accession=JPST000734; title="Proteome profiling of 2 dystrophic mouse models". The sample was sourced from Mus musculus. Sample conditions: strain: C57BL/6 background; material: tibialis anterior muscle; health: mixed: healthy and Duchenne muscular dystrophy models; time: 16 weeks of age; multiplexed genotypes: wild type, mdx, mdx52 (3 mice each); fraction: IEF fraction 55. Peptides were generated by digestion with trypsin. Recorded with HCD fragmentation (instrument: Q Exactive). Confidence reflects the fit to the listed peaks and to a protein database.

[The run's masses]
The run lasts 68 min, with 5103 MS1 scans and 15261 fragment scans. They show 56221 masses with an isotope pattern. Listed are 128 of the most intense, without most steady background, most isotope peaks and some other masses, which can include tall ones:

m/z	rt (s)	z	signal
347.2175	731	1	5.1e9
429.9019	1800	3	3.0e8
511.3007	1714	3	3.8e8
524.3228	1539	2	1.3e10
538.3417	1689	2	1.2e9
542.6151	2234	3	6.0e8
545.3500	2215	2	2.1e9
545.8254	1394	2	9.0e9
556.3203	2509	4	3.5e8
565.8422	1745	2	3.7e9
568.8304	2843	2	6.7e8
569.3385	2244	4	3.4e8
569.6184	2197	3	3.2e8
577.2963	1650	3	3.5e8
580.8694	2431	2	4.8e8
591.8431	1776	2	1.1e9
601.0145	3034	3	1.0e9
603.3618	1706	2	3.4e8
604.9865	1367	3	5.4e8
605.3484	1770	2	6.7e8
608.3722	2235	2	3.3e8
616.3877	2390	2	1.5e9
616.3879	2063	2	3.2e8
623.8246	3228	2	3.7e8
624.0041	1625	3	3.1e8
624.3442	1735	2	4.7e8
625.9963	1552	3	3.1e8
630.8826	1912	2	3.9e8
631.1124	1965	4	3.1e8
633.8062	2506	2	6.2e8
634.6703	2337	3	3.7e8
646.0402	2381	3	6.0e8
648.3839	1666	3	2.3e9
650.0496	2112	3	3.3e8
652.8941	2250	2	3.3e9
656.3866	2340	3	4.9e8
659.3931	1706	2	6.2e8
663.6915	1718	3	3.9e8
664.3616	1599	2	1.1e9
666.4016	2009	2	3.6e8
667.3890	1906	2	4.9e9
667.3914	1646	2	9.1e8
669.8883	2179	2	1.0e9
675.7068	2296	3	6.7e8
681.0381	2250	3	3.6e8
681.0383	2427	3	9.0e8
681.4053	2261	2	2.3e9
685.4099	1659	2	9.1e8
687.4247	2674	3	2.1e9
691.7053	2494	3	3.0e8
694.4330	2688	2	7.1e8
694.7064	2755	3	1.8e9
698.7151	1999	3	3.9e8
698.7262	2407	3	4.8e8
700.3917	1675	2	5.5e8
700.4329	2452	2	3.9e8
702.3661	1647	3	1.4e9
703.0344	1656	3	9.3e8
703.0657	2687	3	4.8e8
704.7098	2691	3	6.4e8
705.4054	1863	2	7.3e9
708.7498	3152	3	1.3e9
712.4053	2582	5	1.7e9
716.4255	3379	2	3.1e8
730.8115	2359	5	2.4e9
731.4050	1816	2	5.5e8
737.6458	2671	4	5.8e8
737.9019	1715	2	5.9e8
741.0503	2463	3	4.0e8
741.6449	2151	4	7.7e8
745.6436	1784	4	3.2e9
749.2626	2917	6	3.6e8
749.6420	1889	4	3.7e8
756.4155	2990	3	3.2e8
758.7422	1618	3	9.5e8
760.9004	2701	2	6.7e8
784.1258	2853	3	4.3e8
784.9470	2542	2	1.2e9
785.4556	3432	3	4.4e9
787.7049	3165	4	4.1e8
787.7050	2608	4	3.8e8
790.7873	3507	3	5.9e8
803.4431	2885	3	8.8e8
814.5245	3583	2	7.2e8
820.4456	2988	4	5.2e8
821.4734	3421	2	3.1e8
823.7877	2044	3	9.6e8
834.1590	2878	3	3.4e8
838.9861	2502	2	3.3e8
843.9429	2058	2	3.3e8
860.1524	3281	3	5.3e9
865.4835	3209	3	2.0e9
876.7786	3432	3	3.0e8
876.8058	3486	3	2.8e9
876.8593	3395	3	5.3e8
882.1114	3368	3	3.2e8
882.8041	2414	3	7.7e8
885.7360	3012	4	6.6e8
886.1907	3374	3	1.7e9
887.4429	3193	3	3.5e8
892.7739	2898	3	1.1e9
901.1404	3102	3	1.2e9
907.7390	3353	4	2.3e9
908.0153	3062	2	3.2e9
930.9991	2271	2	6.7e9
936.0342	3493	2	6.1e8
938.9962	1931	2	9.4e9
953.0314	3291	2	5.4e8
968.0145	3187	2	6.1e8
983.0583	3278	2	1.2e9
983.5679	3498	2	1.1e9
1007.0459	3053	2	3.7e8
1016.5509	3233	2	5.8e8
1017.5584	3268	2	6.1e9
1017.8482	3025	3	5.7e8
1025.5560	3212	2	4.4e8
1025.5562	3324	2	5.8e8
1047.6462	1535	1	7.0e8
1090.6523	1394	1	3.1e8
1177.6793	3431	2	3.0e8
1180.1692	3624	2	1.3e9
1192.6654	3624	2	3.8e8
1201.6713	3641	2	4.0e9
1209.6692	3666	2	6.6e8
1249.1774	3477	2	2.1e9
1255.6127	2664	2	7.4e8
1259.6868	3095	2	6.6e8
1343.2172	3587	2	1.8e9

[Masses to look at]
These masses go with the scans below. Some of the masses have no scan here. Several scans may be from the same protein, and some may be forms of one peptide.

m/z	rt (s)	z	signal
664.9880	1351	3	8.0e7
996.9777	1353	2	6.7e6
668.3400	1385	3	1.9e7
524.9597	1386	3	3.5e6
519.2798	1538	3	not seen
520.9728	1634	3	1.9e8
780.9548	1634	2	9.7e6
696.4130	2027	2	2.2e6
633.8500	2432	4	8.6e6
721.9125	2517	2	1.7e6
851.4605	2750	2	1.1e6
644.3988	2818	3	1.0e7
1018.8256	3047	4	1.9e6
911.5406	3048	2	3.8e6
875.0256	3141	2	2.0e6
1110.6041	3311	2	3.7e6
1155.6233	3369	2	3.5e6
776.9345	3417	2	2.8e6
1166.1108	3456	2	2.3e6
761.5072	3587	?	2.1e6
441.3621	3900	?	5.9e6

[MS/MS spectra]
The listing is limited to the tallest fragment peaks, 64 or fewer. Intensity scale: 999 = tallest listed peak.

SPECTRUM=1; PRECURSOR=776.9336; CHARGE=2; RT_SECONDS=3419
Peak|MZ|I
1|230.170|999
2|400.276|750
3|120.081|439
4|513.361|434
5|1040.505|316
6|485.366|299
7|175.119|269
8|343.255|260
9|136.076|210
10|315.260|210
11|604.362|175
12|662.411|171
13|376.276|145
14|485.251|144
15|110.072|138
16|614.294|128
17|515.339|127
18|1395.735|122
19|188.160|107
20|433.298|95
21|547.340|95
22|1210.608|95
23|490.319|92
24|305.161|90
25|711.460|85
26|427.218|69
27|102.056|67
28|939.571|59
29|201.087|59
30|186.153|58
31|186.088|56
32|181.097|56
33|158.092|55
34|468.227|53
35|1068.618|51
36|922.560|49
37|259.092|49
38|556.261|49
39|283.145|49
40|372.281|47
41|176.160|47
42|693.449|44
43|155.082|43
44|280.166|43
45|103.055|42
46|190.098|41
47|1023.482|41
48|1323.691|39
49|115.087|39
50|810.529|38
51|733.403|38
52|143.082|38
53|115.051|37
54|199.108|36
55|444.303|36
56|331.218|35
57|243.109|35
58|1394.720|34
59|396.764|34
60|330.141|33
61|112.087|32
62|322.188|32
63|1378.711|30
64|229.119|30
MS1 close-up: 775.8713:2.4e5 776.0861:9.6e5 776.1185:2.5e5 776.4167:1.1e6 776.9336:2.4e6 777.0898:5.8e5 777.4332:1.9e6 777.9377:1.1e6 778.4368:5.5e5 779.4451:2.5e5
Peak assignments: 230.170 (cleaved tag) | 400.276 (b2) | 120.081 (imm. F) | 513.361 (b3) | 1040.505 (y8) | 485.366 (a3) | 175.119 (y1) | 343.255 (b1) | 136.076 (imm. Y) | 315.260 (a1) | 485.251 (y3) | 614.294 (y4) | 1210.608 (y10) | 305.161 (y2-NH3) | 711.460 (b5) | 427.218 (int(PTVE)) | 102.056 (imm. E) | 939.571 (b7) | 181.097 (int(PT-H2O)) | 158.092 (y1-NH3) | 468.227 (y3-NH3) | 1068.618 (b8) | 259.092 (int(EE)) | 556.261 (int(PTVEE)) | 372.281 (a2) | 693.449 (b5-H2O) | 1023.482 (y8-NH3) | 810.529 (b6) | 199.108 (int(PT)) | 112.087 (imm. R-NH3) | 322.188 (y2) | 229.119 (int(VE))
Leading candidate: [+229.1629]-LGIPTVEEYFR
Confidence in the match: near certain
Protein: Acyl-CoA dehydrogenase family member 10 (Acad10, Q8K370)

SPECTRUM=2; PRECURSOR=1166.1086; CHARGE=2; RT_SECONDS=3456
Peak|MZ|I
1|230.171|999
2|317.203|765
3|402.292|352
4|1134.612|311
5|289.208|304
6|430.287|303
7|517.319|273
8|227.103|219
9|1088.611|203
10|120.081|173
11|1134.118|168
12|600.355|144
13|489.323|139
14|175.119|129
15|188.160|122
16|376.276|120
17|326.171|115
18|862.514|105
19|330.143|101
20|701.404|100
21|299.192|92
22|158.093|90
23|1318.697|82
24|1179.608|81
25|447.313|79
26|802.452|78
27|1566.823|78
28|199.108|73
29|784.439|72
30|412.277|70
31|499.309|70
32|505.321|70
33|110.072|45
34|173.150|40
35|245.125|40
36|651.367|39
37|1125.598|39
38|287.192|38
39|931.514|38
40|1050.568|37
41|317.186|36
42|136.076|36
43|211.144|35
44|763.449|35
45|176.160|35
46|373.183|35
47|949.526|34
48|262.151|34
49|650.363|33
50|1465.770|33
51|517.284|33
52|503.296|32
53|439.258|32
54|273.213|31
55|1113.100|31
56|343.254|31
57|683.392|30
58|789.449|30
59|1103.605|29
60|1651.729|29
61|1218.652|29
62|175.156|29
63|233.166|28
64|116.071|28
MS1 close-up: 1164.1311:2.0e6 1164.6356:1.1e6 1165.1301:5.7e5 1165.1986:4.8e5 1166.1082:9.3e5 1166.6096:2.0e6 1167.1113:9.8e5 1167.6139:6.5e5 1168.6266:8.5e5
Peak assignments: 230.171 (cleaved tag) | 317.203 (b1) | 402.292 (a2) | 1134.612 (precursor-CH4SO++ 13C) | 289.208 (a1) | 430.287 (b2) | 517.319 (b3) | 227.103 (int(EP)) | 1088.611 (y9) | 120.081 (imm. F) | 1134.118 (precursor-CH4SO++) | 600.355 (b4-CH4SO) | 489.323 (a3) | 175.119 (y1) | 326.171 (int(PEV)) | 862.514 (y7) | 701.404 (b5-CH4SO) | 158.093 (y1-NH3) | 1318.697 (y11) | 1179.608 (b9-CH4SO) | 802.452 (b6-CH4SO) | 1566.823 (y13) | 199.108 (int(EP-CO)) | 412.277 (b2-H2O) | 499.309 (b3-H2O) | 245.125 (y2-NH3) | 1050.568 (b8-CH4SO) | 763.449 (y6) | 373.183 (y3-NH3) | 949.526 (b7-CH4SO) | 262.151 (y2) | 650.363 (y5) | 1465.770 (y12) | 503.296 (y4) | 439.258 (int(PEVL))
Leading candidate: [+229.1629]-SISM[+15.9949]TTFTEPEVLFLQSR
Confidence in the match: near certain
Protein: Arf-GAP domain and FG repeat-containing protein 2 (Agfg2, Q80WC7)

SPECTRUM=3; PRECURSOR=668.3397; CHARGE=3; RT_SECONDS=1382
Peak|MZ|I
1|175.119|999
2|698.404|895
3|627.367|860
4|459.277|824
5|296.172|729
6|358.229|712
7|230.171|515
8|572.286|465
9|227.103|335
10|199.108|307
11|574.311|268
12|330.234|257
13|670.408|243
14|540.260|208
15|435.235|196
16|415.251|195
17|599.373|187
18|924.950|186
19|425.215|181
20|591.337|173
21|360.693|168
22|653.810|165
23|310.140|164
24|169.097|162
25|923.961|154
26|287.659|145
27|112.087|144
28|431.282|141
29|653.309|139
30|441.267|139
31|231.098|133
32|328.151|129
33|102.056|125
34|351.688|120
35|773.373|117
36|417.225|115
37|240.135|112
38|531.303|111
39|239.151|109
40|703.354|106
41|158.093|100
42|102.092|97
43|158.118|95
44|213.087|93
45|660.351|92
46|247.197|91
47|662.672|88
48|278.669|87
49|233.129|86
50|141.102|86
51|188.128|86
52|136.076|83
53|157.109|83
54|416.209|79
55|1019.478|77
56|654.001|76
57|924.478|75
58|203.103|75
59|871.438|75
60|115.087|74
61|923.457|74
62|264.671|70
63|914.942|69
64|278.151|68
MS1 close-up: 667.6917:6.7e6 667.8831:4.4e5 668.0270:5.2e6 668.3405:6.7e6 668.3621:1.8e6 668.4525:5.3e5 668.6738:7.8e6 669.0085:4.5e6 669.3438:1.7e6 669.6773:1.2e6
Peak assignments: 175.119 (y1) | 698.404 (b5) | 627.367 (b4) | 459.277 (b2) | 296.172 (y4++) | 358.229 (b1) | 230.171 (cleaved tag) | 227.103 (int(PE)) | 199.108 (int(TP)) | 574.311 (y4-NH3) | 330.234 (a1) | 670.408 (a5) | 540.260 (y8++) | 599.373 (a4) | 425.215 (y6++) | 591.337 (y4) | 360.693 (y5++) | 653.810 (y10++ 13C) | 310.140 (int(PET-H2O)) | 169.097 (int(PA)) | 287.659 (y4-NH3++) | 112.087 (imm. R-NH3) | 431.282 (a2) | 653.309 (y10++) | 441.267 (b2-H2O) | 231.098 (int(ET)) | 328.151 (int(PET)) | 102.056 (imm. E) | 351.688 (y5-H2O++) | 417.225 (int(PYR)) | 240.135 (int(PAA)) | 703.354 (y5-NH3) | 158.093 (y1-NH3) | 213.087 (int(ET-H2O)) | 141.102 (int(PA-CO)) | 136.076 (imm. Y) | 157.109 (y1-H2O) | 416.209 (y6-H2O++) | 203.103 (int(ET-CO)) | 914.942 (b14++)
Leading candidate: [+229.1629]-QTPAAPETEEEPYRR
Confidence in the match: near certain
Protein: Metaxin-1 (Mtx1, P47802)

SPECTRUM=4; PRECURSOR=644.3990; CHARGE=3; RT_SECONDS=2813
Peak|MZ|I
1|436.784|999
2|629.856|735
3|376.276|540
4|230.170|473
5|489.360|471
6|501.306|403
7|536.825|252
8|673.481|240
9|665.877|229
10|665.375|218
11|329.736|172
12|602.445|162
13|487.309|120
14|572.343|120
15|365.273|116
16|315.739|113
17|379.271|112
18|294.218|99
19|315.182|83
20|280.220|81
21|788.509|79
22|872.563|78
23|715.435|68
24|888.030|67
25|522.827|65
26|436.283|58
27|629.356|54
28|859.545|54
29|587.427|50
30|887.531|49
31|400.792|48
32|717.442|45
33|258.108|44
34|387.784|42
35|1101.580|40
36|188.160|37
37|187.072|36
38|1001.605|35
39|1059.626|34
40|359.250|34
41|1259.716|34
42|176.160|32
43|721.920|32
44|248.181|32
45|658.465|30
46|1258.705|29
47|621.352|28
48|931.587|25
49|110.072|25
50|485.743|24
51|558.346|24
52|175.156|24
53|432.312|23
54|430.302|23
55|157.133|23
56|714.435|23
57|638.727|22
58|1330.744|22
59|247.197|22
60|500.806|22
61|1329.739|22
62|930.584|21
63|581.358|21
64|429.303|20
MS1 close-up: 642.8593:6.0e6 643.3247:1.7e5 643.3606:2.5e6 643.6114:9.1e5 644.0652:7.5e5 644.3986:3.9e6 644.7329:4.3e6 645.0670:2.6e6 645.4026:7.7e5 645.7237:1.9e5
Peak assignments: 436.784 (b4++) | 629.856 (b8++) | 376.276 (y1) | 230.170 (cleaved tag) | 489.360 (y2) | 501.306 (b5++) | 536.825 (b6++) | 673.481 (y4) | 665.877 (b9++ 13C) | 665.375 (b9++) | 329.736 (b2++) | 602.445 (y3) | 572.343 (b7++) | 379.271 (b3++) | 294.218 (b1++) | 788.509 (y5) | 872.563 (b4) | 859.545 (y6) | 587.427 (b1) | 258.108 (int(AAD)) | 187.072 (int(AD)) | 1001.605 (b5) | 1059.626 (y8) | 359.250 (y1-NH3) | 1259.716 (b8 13C) | 721.920 (b10++) | 658.465 (b2) | 1258.705 (b8) | 638.727 (precursor-NH3+++) | 1330.744 (b9 13C) | 1329.739 (b9) | 930.584 (y7)
Leading candidate: [+229.1629]-K[+229.1629]AVDEAADALLK[+229.1629]
Confidence in the match: near certain
Protein: MICOS complex subunit Mic60 (Immt, Q8CAQ8)

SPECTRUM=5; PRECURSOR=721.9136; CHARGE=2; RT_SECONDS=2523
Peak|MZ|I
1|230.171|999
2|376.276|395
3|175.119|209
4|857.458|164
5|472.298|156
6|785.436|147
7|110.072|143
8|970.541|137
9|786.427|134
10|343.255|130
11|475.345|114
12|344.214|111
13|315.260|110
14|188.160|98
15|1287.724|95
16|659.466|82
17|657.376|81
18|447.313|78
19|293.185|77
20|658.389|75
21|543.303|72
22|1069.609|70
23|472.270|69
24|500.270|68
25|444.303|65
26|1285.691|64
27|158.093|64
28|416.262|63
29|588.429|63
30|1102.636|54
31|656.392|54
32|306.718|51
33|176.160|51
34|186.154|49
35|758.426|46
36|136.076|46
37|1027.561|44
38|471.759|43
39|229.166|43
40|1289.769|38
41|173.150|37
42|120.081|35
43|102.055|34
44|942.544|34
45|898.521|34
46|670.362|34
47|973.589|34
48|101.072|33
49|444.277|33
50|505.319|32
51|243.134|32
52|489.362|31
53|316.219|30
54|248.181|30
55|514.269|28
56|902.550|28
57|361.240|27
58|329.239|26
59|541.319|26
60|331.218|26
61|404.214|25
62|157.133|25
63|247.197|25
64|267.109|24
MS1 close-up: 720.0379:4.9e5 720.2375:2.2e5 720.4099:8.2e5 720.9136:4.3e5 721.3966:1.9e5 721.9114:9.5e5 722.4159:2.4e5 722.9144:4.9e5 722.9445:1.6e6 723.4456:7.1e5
Peak assignments: 230.171 (cleaved tag) | 175.119 (y1) | 785.436 (b5) | 344.214 (b1) | 658.389 (y5) | 472.270 (b2) | 158.093 (y1-NH3) | 416.262 (y3) | 656.392 (b4) | 1027.561 (b7) | 102.055 (imm. E) | 898.521 (b6) | 101.072 (imm. Q) | 444.277 (a2) | 316.219 (a1)
Leading candidate: [+229.1629]-NQALELEQLR
Confidence in the match: near certain
Protein: Synemin (Synm, Q70IV5)

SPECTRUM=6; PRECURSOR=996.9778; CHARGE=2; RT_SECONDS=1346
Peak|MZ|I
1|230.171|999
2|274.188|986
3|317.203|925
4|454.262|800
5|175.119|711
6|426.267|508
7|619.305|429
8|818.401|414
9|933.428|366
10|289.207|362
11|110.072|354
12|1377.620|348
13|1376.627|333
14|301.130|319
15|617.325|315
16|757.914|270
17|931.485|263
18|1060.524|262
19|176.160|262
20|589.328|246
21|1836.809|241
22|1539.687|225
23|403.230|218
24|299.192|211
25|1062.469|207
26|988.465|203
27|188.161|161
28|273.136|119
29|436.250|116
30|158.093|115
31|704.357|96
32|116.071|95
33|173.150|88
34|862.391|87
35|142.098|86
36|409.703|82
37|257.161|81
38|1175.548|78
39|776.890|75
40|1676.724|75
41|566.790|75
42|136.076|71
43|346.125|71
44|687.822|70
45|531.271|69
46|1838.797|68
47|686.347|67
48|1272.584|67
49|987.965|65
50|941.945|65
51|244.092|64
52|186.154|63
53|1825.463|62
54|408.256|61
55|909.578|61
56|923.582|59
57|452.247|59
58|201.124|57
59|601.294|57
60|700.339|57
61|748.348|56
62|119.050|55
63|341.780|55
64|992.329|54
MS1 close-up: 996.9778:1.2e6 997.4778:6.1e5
Peak assignments: 230.171 (cleaved tag) | 274.188 (y2) | 317.203 (b1) | 454.262 (b2) | 175.119 (y1) | 426.267 (a2) | 619.305 (y5) | 818.401 (b5) | 933.428 (y8) | 289.207 (a1) | 110.072 (imm. H) | 1377.620 (y12 13C) | 1376.627 (y12) | 301.130 (int(HY)) | 617.325 (b3) | 931.485 (b6) | 1060.524 (b7) | 589.328 (a3) | 1539.687 (y13) | 403.230 (y3) | 1062.469 (y9) | 988.465 (precursor-NH3++) | 273.136 (int(HY-CO)) | 436.250 (b2-H2O) | 158.093 (y1-NH3) | 704.357 (b4) | 862.391 (y7) | 257.161 (y2-NH3) | 1175.548 (y10) | 136.076 (imm. Y) | 346.125 (int(ESE)) | 687.822 (b10++) | 686.347 (b4-H2O) | 987.965 (precursor-H2O++) | 244.092 (int(NE)) | 601.294 (y5-H2O) | 748.348 (y6)
Leading candidate: [+229.1629]-SHYSNIEANESEEVR
Confidence in the match: near certain
Protein: Calpain small subunit 1 (Capns1, O88456)

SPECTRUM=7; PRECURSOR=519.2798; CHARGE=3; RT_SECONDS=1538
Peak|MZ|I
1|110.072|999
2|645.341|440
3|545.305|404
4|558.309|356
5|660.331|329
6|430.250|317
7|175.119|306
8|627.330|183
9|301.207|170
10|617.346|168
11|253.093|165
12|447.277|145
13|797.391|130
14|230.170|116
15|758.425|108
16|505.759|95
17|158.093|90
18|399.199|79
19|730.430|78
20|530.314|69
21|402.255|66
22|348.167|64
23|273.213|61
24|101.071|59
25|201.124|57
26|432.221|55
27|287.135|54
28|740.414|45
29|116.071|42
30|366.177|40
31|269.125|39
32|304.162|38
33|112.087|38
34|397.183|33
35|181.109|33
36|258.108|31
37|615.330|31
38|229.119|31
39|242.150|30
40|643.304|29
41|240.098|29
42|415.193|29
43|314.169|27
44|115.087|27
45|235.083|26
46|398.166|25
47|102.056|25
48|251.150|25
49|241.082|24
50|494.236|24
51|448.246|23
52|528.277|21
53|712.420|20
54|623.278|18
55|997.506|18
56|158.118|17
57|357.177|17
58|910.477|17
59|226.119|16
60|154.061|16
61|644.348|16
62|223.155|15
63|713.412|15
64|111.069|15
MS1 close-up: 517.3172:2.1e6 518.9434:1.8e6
Peak assignments: none
Leading candidate: no peptide assigned

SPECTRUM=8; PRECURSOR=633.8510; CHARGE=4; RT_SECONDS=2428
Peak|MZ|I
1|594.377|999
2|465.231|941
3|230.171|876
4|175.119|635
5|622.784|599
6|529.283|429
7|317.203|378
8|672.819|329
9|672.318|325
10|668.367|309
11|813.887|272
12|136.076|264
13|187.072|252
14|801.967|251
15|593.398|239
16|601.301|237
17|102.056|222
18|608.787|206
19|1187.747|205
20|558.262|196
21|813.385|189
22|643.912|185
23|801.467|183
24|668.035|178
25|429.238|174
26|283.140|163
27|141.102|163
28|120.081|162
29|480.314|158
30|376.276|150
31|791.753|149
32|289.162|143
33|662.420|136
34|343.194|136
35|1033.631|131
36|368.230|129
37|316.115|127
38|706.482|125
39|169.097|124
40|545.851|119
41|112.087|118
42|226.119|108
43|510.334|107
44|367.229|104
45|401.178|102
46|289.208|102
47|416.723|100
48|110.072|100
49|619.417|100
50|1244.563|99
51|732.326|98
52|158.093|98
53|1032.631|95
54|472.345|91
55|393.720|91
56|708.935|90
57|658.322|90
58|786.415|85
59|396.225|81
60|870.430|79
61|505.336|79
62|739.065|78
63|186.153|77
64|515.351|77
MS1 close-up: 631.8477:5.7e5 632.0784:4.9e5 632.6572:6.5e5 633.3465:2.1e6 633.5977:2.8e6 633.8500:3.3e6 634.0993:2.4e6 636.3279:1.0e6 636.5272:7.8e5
Peak assignments: 594.377 (y9++) | 465.231 (b6++) | 230.171 (cleaved tag) | 175.119 (y1) | 622.784 (b9++) | 529.283 (b3) | 317.203 (b1) | 672.819 (b10++ 13C) | 672.318 (b10++) | 668.367 (y16+++ 13C) | 813.887 (b14++ 13C) | 187.072 (int(GE)) | 801.967 (y13++ 13C) | 102.056 (imm. E) | 1187.747 (y9) | 558.262 (b8++) | 813.385 (b14++) | 643.912 (y10++) | 801.467 (y13++) | 668.035 (y16+++) | 283.140 (int(PAGG)) | 141.102 (int(PA-CO)) | 120.081 (imm. F) | 662.420 (y3-NH3) | 343.194 (b4++) | 316.115 (int(GEE)) | 169.097 (int(PA)) | 545.851 (y8++) | 112.087 (imm. R-NH3) | 226.119 (int(PAG)) | 510.334 (y7++) | 401.178 (int(DRE)) | 289.208 (a1) | 1244.563 (b9) | 158.093 (y1-NH3) | 396.225 (int(PAGGI)) | 505.336 (int(FK[+229.1629])) | 515.351 (y2-NH3)
Leading candidate: [+229.1629]-SPDREDGEEVPAGGILFK[+229.1629]R via the M+2 peak
Confidence in the match: near certain
Protein: Synemin (Synm, Q70IV5)

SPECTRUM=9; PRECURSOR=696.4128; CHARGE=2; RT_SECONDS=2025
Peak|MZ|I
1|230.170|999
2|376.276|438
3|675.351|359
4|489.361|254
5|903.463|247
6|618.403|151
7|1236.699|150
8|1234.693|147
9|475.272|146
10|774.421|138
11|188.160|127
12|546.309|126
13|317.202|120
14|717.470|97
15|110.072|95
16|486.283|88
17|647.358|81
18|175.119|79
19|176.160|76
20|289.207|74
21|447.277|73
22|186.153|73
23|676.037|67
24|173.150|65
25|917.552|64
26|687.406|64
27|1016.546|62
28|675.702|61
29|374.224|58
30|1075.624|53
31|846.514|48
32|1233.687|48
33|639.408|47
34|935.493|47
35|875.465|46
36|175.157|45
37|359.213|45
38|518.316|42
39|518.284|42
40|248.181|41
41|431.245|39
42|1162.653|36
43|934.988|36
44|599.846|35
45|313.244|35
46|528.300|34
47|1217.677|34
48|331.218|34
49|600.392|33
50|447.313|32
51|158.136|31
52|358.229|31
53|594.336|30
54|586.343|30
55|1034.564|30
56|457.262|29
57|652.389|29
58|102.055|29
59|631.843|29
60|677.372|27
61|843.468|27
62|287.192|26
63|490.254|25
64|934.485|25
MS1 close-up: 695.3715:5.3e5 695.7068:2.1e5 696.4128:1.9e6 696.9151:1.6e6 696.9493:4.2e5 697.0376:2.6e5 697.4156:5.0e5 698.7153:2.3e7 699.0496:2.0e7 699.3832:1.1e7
Peak assignments: 230.170 (cleaved tag) | 376.276 (y1) | 675.351 (b5) | 489.361 (y2) | 903.463 (b7) | 618.403 (y3) | 475.272 (b3) | 774.421 (b6) | 546.309 (b4) | 317.202 (b1) | 717.470 (y4) | 647.358 (a5) | 289.207 (a1) | 447.277 (a3) | 917.552 (y6) | 687.406 (precursor-H2O++) | 1016.546 (b8) | 374.224 (b2) | 1075.624 (y8) | 846.514 (y5) | 875.465 (a7) | 518.316 (a4) | 528.300 (b4-H2O) | 600.392 (y3-H2O) | 457.262 (b3-H2O) | 102.055 (imm. E)
Leading candidate: [+229.1629]-SGTAEVELK[+229.1629]
Confidence in the match: near certain
Protein: Pyruvate kinase PKM (Pkm, P52480)

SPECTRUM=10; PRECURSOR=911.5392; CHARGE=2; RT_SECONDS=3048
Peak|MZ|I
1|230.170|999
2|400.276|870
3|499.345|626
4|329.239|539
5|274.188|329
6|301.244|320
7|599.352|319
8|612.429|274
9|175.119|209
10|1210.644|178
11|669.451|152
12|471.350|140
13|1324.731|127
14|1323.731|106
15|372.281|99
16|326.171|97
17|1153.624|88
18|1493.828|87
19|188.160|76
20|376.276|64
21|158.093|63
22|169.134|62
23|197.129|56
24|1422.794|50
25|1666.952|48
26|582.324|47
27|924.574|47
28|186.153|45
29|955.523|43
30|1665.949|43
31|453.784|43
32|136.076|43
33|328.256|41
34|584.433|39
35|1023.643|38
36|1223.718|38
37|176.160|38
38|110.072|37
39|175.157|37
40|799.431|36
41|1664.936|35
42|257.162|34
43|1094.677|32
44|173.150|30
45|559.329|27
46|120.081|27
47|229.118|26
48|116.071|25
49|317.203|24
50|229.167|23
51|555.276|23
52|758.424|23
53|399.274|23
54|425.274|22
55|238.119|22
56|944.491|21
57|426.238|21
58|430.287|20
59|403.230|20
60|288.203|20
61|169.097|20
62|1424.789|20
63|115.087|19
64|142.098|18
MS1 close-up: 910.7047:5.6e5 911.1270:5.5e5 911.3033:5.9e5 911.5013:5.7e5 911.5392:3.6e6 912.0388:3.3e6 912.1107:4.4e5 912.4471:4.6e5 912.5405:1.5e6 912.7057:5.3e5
Peak assignments: 230.170 (cleaved tag) | 400.276 (b2) | 499.345 (b3) | 329.239 (b1) | 274.188 (y2) | 301.244 (a1) | 599.352 (y5) | 612.429 (b4) | 175.119 (y1) | 1210.644 (y12) | 669.451 (b5) | 471.350 (a3) | 1324.731 (y13 13C) | 1323.731 (y13) | 372.281 (a2) | 326.171 (int(EPV)) | 1153.624 (y11) | 1493.828 (y15) | 158.093 (y1-NH3) | 169.134 (int(PV-CO)) | 197.129 (int(PV)) | 1422.794 (y14) | 582.324 (y5-NH3) | 924.574 (b8) | 955.523 (y9) | 584.433 (a4) | 1023.643 (b9) | 1223.718 (b11) | 799.431 (y7) | 257.162 (y2-NH3) | 1094.677 (b10) | 229.118 (int(VE)) | 555.276 (int(PTGVAE)) | 426.238 (int(PTGVA)) | 403.230 (y3)
Leading candidate: [+229.1629]-VAVLGPTGVAEPVEVR
Confidence in the match: near certain
Protein: Filamin-C (Flnc, Q8VHX6)

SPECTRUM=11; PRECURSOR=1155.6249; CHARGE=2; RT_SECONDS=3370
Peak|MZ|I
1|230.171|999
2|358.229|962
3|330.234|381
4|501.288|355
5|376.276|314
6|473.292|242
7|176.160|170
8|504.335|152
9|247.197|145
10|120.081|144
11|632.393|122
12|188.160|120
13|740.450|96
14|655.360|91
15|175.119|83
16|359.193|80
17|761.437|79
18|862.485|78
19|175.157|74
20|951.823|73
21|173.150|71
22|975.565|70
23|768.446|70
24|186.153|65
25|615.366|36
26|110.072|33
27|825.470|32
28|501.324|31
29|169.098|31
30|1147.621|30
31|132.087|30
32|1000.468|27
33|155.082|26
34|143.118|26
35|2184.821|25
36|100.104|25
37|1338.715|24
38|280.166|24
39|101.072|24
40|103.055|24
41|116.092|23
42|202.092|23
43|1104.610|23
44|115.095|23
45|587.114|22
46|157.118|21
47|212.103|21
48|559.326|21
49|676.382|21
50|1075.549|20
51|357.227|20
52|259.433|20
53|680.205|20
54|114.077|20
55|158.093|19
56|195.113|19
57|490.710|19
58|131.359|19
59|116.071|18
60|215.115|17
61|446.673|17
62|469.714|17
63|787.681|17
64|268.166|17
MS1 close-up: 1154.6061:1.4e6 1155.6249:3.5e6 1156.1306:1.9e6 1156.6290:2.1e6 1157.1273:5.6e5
Peak assignments: 230.171 (cleaved tag) | 358.229 (b1) | 330.234 (a1) | 501.288 (b2) | 376.276 (y1) | 473.292 (a2) | 504.335 (y2) | 120.081 (imm. F) | 632.393 (y3) | 740.450 (a5) | 655.360 (b4) | 761.437 (y4) | 862.485 (y5) | 975.565 (y6) | 768.446 (b5) | 615.366 (y3-NH3) | 825.470 (b6) | 155.082 (int(PG)) | 1338.715 (y9) | 101.072 (imm. Q) | 1104.610 (y7) | 268.166 (int(PGL))
Leading candidate: [+229.1629]-QE[+14.0157]PGLGFSFELTEQQK[+229.1629]
Confidence in the match: very likely
Protein: Medium-chain specific acyl-CoA dehydrogenase, mitochondrial (Acadm, P45952)

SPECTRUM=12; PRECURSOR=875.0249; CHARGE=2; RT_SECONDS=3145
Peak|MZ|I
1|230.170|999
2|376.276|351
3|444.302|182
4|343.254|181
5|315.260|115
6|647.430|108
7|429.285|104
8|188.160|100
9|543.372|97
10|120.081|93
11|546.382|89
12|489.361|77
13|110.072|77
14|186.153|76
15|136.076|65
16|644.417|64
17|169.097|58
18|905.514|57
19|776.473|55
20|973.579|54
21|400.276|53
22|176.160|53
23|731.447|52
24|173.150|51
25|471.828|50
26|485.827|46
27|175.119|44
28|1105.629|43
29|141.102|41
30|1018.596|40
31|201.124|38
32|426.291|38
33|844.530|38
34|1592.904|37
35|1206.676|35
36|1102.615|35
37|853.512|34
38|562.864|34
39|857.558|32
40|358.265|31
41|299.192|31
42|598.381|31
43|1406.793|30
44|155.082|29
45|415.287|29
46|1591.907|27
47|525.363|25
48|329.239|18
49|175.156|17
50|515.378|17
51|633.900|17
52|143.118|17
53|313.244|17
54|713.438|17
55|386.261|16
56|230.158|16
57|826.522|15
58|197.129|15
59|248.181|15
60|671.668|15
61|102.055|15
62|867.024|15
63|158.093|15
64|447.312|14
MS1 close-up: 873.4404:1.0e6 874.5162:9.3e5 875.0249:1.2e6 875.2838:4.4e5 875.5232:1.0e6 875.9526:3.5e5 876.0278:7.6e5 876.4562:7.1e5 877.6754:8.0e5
Peak assignments: 230.170 (cleaved tag) | 376.276 (y1) | 444.302 (b2) | 343.254 (b1) | 315.260 (a1) | 647.430 (y4) | 543.372 (b3) | 546.382 (y3) | 489.361 (y2) | 644.417 (b4) | 905.514 (y6) | 776.473 (y5) | 973.579 (b7) | 731.447 (b5) | 1105.629 (y8) | 1018.596 (y7) | 201.124 (int(TV)) | 426.291 (b2-H2O) | 844.530 (b6) | 1206.676 (y9) | 1102.615 (b8) | 358.265 (y1-H2O) | 1406.793 (y11) | 525.363 (b3-H2O) | 515.378 (a3) | 713.438 (b5-H2O) | 826.522 (b6-H2O) | 102.055 (imm. E)
Leading candidate: [+229.1629]-LTVTSLQ[+0.9840]ETGLK[+229.1629]
Confidence in the match: near certain
Protein: Filamin-C (Flnc, Q8VHX6)

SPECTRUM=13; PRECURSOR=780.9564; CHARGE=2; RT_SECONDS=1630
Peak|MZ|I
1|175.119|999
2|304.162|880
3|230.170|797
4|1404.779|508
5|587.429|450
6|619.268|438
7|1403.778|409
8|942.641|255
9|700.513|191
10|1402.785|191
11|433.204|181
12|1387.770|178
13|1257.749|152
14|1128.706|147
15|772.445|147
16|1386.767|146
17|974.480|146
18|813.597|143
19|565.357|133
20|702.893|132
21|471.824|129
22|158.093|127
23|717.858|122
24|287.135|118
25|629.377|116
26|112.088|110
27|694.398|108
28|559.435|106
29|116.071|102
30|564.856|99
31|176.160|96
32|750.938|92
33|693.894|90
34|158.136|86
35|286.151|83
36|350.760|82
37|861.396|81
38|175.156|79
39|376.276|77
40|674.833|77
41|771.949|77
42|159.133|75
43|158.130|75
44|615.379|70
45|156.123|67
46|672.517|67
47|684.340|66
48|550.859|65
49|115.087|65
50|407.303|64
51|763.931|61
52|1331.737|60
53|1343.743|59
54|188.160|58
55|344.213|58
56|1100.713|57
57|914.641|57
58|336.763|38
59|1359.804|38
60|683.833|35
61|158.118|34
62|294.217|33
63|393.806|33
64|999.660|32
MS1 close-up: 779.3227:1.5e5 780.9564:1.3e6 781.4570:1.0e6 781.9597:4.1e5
Peak assignments: 175.119 (y1) | 304.162 (y2) | 230.170 (cleaved tag) | 587.429 (b1) | 619.268 (y5) | 942.641 (b4) | 700.513 (b2) | 433.204 (y3) | 1257.749 (b7) | 1128.706 (b6) | 772.445 (precursor-NH3++) | 974.480 (y8) | 813.597 (b3) | 565.357 (b6++ 13C) | 471.824 (b4++) | 158.093 (y1-NH3) | 287.135 (y2-NH3) | 629.377 (b7++) | 112.088 (imm. R-NH3) | 694.398 (b8++ 13C) | 559.435 (a1) | 564.856 (b6++) | 693.894 (b8++) | 286.151 (y2-H2O) | 861.396 (y7) | 771.949 (precursor-H2O++) | 672.517 (a2) | 1100.713 (a6) | 914.641 (a4) | 999.660 (b5)
Leading candidate: [+229.1629]-K[+229.1629]LLEGEEER
Confidence in the match: near certain
Protein: Prelamin-A/C (Lmna, P48678) (or a close relative)

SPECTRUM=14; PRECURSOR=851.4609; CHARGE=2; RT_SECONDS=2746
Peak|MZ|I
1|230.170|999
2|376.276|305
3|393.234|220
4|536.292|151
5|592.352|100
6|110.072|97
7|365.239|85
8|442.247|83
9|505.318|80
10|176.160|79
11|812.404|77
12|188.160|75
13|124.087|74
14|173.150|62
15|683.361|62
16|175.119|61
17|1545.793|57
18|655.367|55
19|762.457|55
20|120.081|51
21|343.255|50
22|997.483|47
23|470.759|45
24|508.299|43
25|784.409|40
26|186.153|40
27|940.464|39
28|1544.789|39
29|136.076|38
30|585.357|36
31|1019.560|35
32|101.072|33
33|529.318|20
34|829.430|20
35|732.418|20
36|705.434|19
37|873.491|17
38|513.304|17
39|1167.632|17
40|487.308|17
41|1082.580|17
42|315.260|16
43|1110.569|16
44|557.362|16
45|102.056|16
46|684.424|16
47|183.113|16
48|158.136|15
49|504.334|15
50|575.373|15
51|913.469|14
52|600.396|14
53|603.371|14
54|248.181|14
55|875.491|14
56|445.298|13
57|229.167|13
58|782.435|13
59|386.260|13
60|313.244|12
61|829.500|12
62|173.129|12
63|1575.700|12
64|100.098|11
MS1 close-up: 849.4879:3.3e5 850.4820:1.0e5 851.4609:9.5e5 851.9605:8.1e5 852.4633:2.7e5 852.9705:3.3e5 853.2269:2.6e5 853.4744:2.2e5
Peak assignments: 230.170 (cleaved tag) | 376.276 (y1) | 393.234 (b1) | 536.292 (b2) | 592.352 (y3) | 365.239 (a1) | 505.318 (y2) | 812.404 (b4) | 683.361 (b3) | 655.367 (a3) | 762.457 (y5) | 120.081 (imm. F) | 997.483 (b6) | 508.299 (a2) | 784.409 (a4) | 940.464 (b5) | 136.076 (imm. Y) | 1019.560 (y7) | 101.072 (imm. Q) | 705.434 (y4) | 873.491 (y6-NH3) | 487.308 (y2-H2O) | 1082.580 (a7) | 1110.569 (b7) | 102.056 (imm. E)
Leading candidate: [+229.1629]-YE[+14.0157]FEQGLSEK[+229.1629]
Confidence in the match: very likely
Protein: MICOS complex subunit Mic60 (Immt, Q8CAQ8)

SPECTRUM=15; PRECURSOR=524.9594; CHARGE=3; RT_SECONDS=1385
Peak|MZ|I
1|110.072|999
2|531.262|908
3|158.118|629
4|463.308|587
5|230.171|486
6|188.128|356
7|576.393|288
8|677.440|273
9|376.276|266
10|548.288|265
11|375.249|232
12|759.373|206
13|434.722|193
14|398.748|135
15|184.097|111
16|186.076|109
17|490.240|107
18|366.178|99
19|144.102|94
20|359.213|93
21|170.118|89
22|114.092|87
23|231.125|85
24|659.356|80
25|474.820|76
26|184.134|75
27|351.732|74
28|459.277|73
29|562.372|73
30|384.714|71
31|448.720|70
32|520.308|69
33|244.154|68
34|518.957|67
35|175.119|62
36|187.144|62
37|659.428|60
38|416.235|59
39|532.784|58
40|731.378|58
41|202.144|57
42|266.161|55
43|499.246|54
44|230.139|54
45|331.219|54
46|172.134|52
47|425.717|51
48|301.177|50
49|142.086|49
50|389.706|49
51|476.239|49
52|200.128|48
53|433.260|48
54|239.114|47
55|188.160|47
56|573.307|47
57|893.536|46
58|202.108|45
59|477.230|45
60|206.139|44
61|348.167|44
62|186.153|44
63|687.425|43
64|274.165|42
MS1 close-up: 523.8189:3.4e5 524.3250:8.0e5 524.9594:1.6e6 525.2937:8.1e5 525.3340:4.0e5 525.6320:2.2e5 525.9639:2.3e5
Peak assignments: 110.072 (imm. H) | 531.262 (b3) | 463.308 (y2) | 230.171 (cleaved tag) | 576.393 (y3) | 677.440 (y4) | 376.276 (y1) | 759.373 (b4) | 398.748 (y5-H2O++) | 490.240 (b6-H2O++) | 366.178 (int(K[+100.0160]H)) | 359.213 (b1) | 448.720 (b5++) | 518.957 (precursor-H2O+++) | 659.428 (y4-H2O) | 416.235 (b2) | 731.378 (a4) | 499.246 (b6++) | 331.219 (a1) | 239.114 (int(HT))
Leading candidate: [+229.1629]-EGDK[+100.0160]HTLSK[+229.1629]
Confidence in the match: very likely
Protein: Protein S100-A6 (S100a6, P14069)

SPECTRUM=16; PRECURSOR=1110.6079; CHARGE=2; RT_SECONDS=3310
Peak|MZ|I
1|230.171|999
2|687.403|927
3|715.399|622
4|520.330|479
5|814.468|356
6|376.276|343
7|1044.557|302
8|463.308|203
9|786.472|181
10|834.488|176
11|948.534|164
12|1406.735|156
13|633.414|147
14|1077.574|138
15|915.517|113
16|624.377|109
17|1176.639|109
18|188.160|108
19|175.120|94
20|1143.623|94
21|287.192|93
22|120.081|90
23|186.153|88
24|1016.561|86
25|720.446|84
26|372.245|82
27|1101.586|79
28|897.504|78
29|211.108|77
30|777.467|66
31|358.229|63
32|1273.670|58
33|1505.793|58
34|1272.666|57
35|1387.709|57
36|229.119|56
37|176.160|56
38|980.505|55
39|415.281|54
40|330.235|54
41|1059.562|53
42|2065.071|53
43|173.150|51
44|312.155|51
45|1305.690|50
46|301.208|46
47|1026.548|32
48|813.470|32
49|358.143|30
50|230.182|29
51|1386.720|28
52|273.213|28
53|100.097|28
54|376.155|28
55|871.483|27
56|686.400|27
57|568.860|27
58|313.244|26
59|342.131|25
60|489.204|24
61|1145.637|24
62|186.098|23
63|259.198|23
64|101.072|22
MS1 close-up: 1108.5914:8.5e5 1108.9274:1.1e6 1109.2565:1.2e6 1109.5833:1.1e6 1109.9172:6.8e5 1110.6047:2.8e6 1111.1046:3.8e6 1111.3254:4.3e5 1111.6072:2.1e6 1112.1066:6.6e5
Peak assignments: 230.171 (cleaved tag) | 687.403 (a5) | 715.399 (b5) | 520.330 (y3) | 814.468 (b6) | 376.276 (y1) | 1044.557 (b8) | 463.308 (y2) | 786.472 (a6) | 834.488 (y7) | 948.534 (y8) | 1406.735 (y12) | 633.414 (y4) | 1077.574 (y9) | 915.517 (b7) | 1176.639 (y10) | 1143.623 (b9) | 287.192 (b1) | 120.081 (imm. F) | 1016.561 (a8) | 720.446 (y5) | 1101.586 (precursor-H2O++) | 897.504 (b7-H2O) | 211.108 (int(EV-H2O)) | 777.467 (y6) | 358.229 (b2) | 1273.670 (b10 13C) | 1505.793 (y13) | 1272.666 (b10) | 229.119 (int(EV)) | 330.235 (a2) | 1059.562 (y9-H2O) | 1305.690 (y11) | 1026.548 (b8-H2O) | 1386.720 (b11) | 259.198 (a1)
Leading candidate: [+229.1629]-GAD[-18.0106]FLVTEVENGGSLGSK[+229.1629]
Confidence in the match: very likely
Protein: Pyruvate kinase PKM (Pkm, P52480)

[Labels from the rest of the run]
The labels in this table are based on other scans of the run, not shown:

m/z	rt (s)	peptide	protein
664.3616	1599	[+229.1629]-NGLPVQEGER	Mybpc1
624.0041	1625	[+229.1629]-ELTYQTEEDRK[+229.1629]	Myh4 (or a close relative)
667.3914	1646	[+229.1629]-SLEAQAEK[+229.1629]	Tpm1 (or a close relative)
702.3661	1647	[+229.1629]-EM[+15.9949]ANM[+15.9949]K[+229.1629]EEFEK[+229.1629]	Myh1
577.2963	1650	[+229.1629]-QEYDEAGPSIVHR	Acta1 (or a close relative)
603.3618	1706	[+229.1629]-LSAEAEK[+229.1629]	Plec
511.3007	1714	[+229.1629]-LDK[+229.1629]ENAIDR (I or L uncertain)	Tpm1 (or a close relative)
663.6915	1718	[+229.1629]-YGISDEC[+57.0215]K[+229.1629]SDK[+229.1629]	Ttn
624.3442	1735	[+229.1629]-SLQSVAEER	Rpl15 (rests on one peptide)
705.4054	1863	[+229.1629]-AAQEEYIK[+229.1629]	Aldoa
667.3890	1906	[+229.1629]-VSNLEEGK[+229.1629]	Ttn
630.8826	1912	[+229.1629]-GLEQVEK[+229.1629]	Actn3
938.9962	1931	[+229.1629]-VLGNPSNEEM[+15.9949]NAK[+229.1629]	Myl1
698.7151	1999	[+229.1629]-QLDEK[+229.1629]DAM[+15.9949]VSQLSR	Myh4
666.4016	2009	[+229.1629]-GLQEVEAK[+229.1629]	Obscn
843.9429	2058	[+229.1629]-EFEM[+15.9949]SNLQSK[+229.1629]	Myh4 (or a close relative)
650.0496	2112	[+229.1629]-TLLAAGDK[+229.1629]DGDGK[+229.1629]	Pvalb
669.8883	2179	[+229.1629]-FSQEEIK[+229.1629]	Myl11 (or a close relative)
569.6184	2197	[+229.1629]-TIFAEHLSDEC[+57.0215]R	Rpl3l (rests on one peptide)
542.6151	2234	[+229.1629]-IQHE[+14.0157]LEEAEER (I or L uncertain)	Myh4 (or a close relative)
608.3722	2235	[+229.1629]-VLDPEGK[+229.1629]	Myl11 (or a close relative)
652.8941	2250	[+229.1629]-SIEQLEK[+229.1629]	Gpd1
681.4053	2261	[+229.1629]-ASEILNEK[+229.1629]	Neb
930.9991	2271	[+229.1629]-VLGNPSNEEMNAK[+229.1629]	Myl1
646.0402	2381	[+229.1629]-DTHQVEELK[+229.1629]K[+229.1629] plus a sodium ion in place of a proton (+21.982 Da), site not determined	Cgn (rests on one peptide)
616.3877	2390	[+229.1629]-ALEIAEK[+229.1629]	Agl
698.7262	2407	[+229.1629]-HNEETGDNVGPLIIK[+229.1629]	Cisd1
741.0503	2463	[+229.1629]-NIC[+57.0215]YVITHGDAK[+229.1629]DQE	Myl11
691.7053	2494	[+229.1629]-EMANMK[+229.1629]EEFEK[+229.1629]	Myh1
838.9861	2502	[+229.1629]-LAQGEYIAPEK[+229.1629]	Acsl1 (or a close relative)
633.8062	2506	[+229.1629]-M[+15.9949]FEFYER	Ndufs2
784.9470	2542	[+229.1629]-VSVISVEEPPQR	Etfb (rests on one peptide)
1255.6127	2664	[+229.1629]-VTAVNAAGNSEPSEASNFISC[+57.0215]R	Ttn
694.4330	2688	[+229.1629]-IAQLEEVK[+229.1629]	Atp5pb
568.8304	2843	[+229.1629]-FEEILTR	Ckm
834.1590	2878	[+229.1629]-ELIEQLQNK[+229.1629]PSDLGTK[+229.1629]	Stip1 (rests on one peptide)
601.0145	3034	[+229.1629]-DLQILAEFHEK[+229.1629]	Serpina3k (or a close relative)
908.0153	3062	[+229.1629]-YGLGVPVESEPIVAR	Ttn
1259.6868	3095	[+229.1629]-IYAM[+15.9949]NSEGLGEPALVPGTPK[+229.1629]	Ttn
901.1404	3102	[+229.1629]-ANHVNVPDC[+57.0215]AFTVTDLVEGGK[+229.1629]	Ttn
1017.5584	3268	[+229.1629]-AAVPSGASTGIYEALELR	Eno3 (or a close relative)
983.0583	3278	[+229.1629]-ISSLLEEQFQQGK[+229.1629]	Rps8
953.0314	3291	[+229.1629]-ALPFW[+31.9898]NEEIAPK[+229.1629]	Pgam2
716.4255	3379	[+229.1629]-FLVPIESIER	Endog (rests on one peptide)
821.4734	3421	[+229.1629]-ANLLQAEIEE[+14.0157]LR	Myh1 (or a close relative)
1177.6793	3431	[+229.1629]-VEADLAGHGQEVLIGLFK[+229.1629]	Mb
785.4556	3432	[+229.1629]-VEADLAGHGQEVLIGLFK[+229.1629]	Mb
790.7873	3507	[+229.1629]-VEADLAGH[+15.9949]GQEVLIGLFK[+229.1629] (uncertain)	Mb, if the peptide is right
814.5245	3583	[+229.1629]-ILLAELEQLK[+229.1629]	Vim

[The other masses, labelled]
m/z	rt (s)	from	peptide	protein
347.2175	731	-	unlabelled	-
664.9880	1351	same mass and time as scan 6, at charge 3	[+229.1629]-SHYSNIEANESEEVR	Capns1
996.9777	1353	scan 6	[+229.1629]-SHYSNIEANESEEVR	Capns1
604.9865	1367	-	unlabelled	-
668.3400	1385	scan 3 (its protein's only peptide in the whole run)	[+229.1629]-QTPAAPETEEEPYRR	Mtx1 (rests on one peptide)
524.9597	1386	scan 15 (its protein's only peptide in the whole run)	[+229.1629]-EGDK[+100.0160]HTLSK[+229.1629]	S100a6 (rests on one peptide)
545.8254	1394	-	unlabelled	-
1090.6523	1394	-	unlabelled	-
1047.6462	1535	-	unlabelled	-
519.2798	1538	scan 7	unlabelled	-
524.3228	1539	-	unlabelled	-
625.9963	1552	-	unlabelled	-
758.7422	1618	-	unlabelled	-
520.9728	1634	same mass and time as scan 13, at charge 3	[+229.1629]-K[+229.1629]LLEGEEER	Lmna (or a close relative)
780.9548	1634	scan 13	[+229.1629]-K[+229.1629]LLEGEEER	Lmna (or a close relative)
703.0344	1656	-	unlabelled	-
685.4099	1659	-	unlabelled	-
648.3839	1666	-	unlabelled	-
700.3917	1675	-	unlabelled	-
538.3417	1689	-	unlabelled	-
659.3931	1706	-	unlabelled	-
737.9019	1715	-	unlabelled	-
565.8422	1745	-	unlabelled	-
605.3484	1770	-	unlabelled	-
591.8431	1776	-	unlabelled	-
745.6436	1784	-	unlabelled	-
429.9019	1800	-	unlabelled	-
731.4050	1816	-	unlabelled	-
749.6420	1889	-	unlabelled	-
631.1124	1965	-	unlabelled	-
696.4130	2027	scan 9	[+229.1629]-SGTAEVELK[+229.1629]	Pkm
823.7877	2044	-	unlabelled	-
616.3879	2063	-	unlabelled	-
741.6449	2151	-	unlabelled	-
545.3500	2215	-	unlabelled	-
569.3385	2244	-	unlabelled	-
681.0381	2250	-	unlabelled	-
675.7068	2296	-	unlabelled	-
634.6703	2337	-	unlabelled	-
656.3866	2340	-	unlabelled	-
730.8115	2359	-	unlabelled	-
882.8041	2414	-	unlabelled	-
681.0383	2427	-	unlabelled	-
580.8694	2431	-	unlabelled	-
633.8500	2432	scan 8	[+229.1629]-SPDREDGEEVPAGGILFK[+229.1629]R via the M+2 peak	Synm
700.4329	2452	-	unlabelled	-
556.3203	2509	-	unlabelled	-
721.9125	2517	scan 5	[+229.1629]-NQALELEQLR	Synm
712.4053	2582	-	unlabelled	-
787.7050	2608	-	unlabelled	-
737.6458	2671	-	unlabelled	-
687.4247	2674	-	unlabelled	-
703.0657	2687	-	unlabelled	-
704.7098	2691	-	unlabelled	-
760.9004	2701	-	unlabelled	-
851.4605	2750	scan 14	[+229.1629]-YE[+14.0157]FEQGLSEK[+229.1629]	Immt
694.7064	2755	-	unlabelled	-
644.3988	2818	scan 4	[+229.1629]-K[+229.1629]AVDEAADALLK[+229.1629]	Immt
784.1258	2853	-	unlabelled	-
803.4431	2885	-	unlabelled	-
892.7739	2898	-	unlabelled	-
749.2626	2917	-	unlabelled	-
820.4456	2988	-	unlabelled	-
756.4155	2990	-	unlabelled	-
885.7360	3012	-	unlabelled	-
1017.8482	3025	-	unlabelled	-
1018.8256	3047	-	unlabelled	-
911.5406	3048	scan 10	[+229.1629]-VAVLGPTGVAEPVEVR	Flnc
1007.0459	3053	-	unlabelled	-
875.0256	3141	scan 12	[+229.1629]-LTVTSLQ[+0.9840]ETGLK[+229.1629]	Flnc
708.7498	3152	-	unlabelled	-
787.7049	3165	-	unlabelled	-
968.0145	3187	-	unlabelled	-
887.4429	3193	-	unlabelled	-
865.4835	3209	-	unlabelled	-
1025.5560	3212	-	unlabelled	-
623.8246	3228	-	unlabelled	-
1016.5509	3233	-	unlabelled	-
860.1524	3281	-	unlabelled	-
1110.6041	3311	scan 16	[+229.1629]-GAD[-18.0106]FLVTEVENGGSLGSK[+229.1629]	Pkm
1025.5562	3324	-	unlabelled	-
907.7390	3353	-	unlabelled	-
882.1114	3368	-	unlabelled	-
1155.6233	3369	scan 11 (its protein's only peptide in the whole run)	[+229.1629]-QE[+14.0157]PGLGFSFELTEQQK[+229.1629]	Acadm (rests on one peptide)
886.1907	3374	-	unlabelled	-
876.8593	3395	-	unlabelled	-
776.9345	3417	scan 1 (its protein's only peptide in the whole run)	[+229.1629]-LGIPTVEEYFR	Acad10 (rests on one peptide)
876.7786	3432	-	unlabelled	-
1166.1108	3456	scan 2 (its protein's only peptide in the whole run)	[+229.1629]-SISM[+15.9949]TTFTEPEVLFLQSR	Agfg2 (rests on one peptide)
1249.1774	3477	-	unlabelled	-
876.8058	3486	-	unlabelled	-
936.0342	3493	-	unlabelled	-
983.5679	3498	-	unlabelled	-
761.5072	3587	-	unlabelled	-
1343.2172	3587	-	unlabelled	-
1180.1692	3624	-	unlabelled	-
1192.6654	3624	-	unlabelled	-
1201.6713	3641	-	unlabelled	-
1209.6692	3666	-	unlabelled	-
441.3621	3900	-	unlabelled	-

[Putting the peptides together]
- Scans 4 and 14: 2 peptides of MICOS complex subunit Mic60 (Immt, Q8CAQ8). These scans cover residues 285-296 and 506-515 of its 757 residues.
- Scans 5 and 8: 2 peptides of Synemin (Synm, Q70IV5). These scans cover residues 239-248 and 1049-1067 of its 1561 residues.
- Scans 9 and 16: 2 peptides of Pyruvate kinase PKM (Pkm, P52480). These scans cover residues 127-135 and 189-206 of its 531 residues.
- Scans 10 and 12: 2 peptides of Filamin-C (Flnc, Q8VHX6). These scans cover residues 1480-1495 and 2412-2423 of its 2726 residues.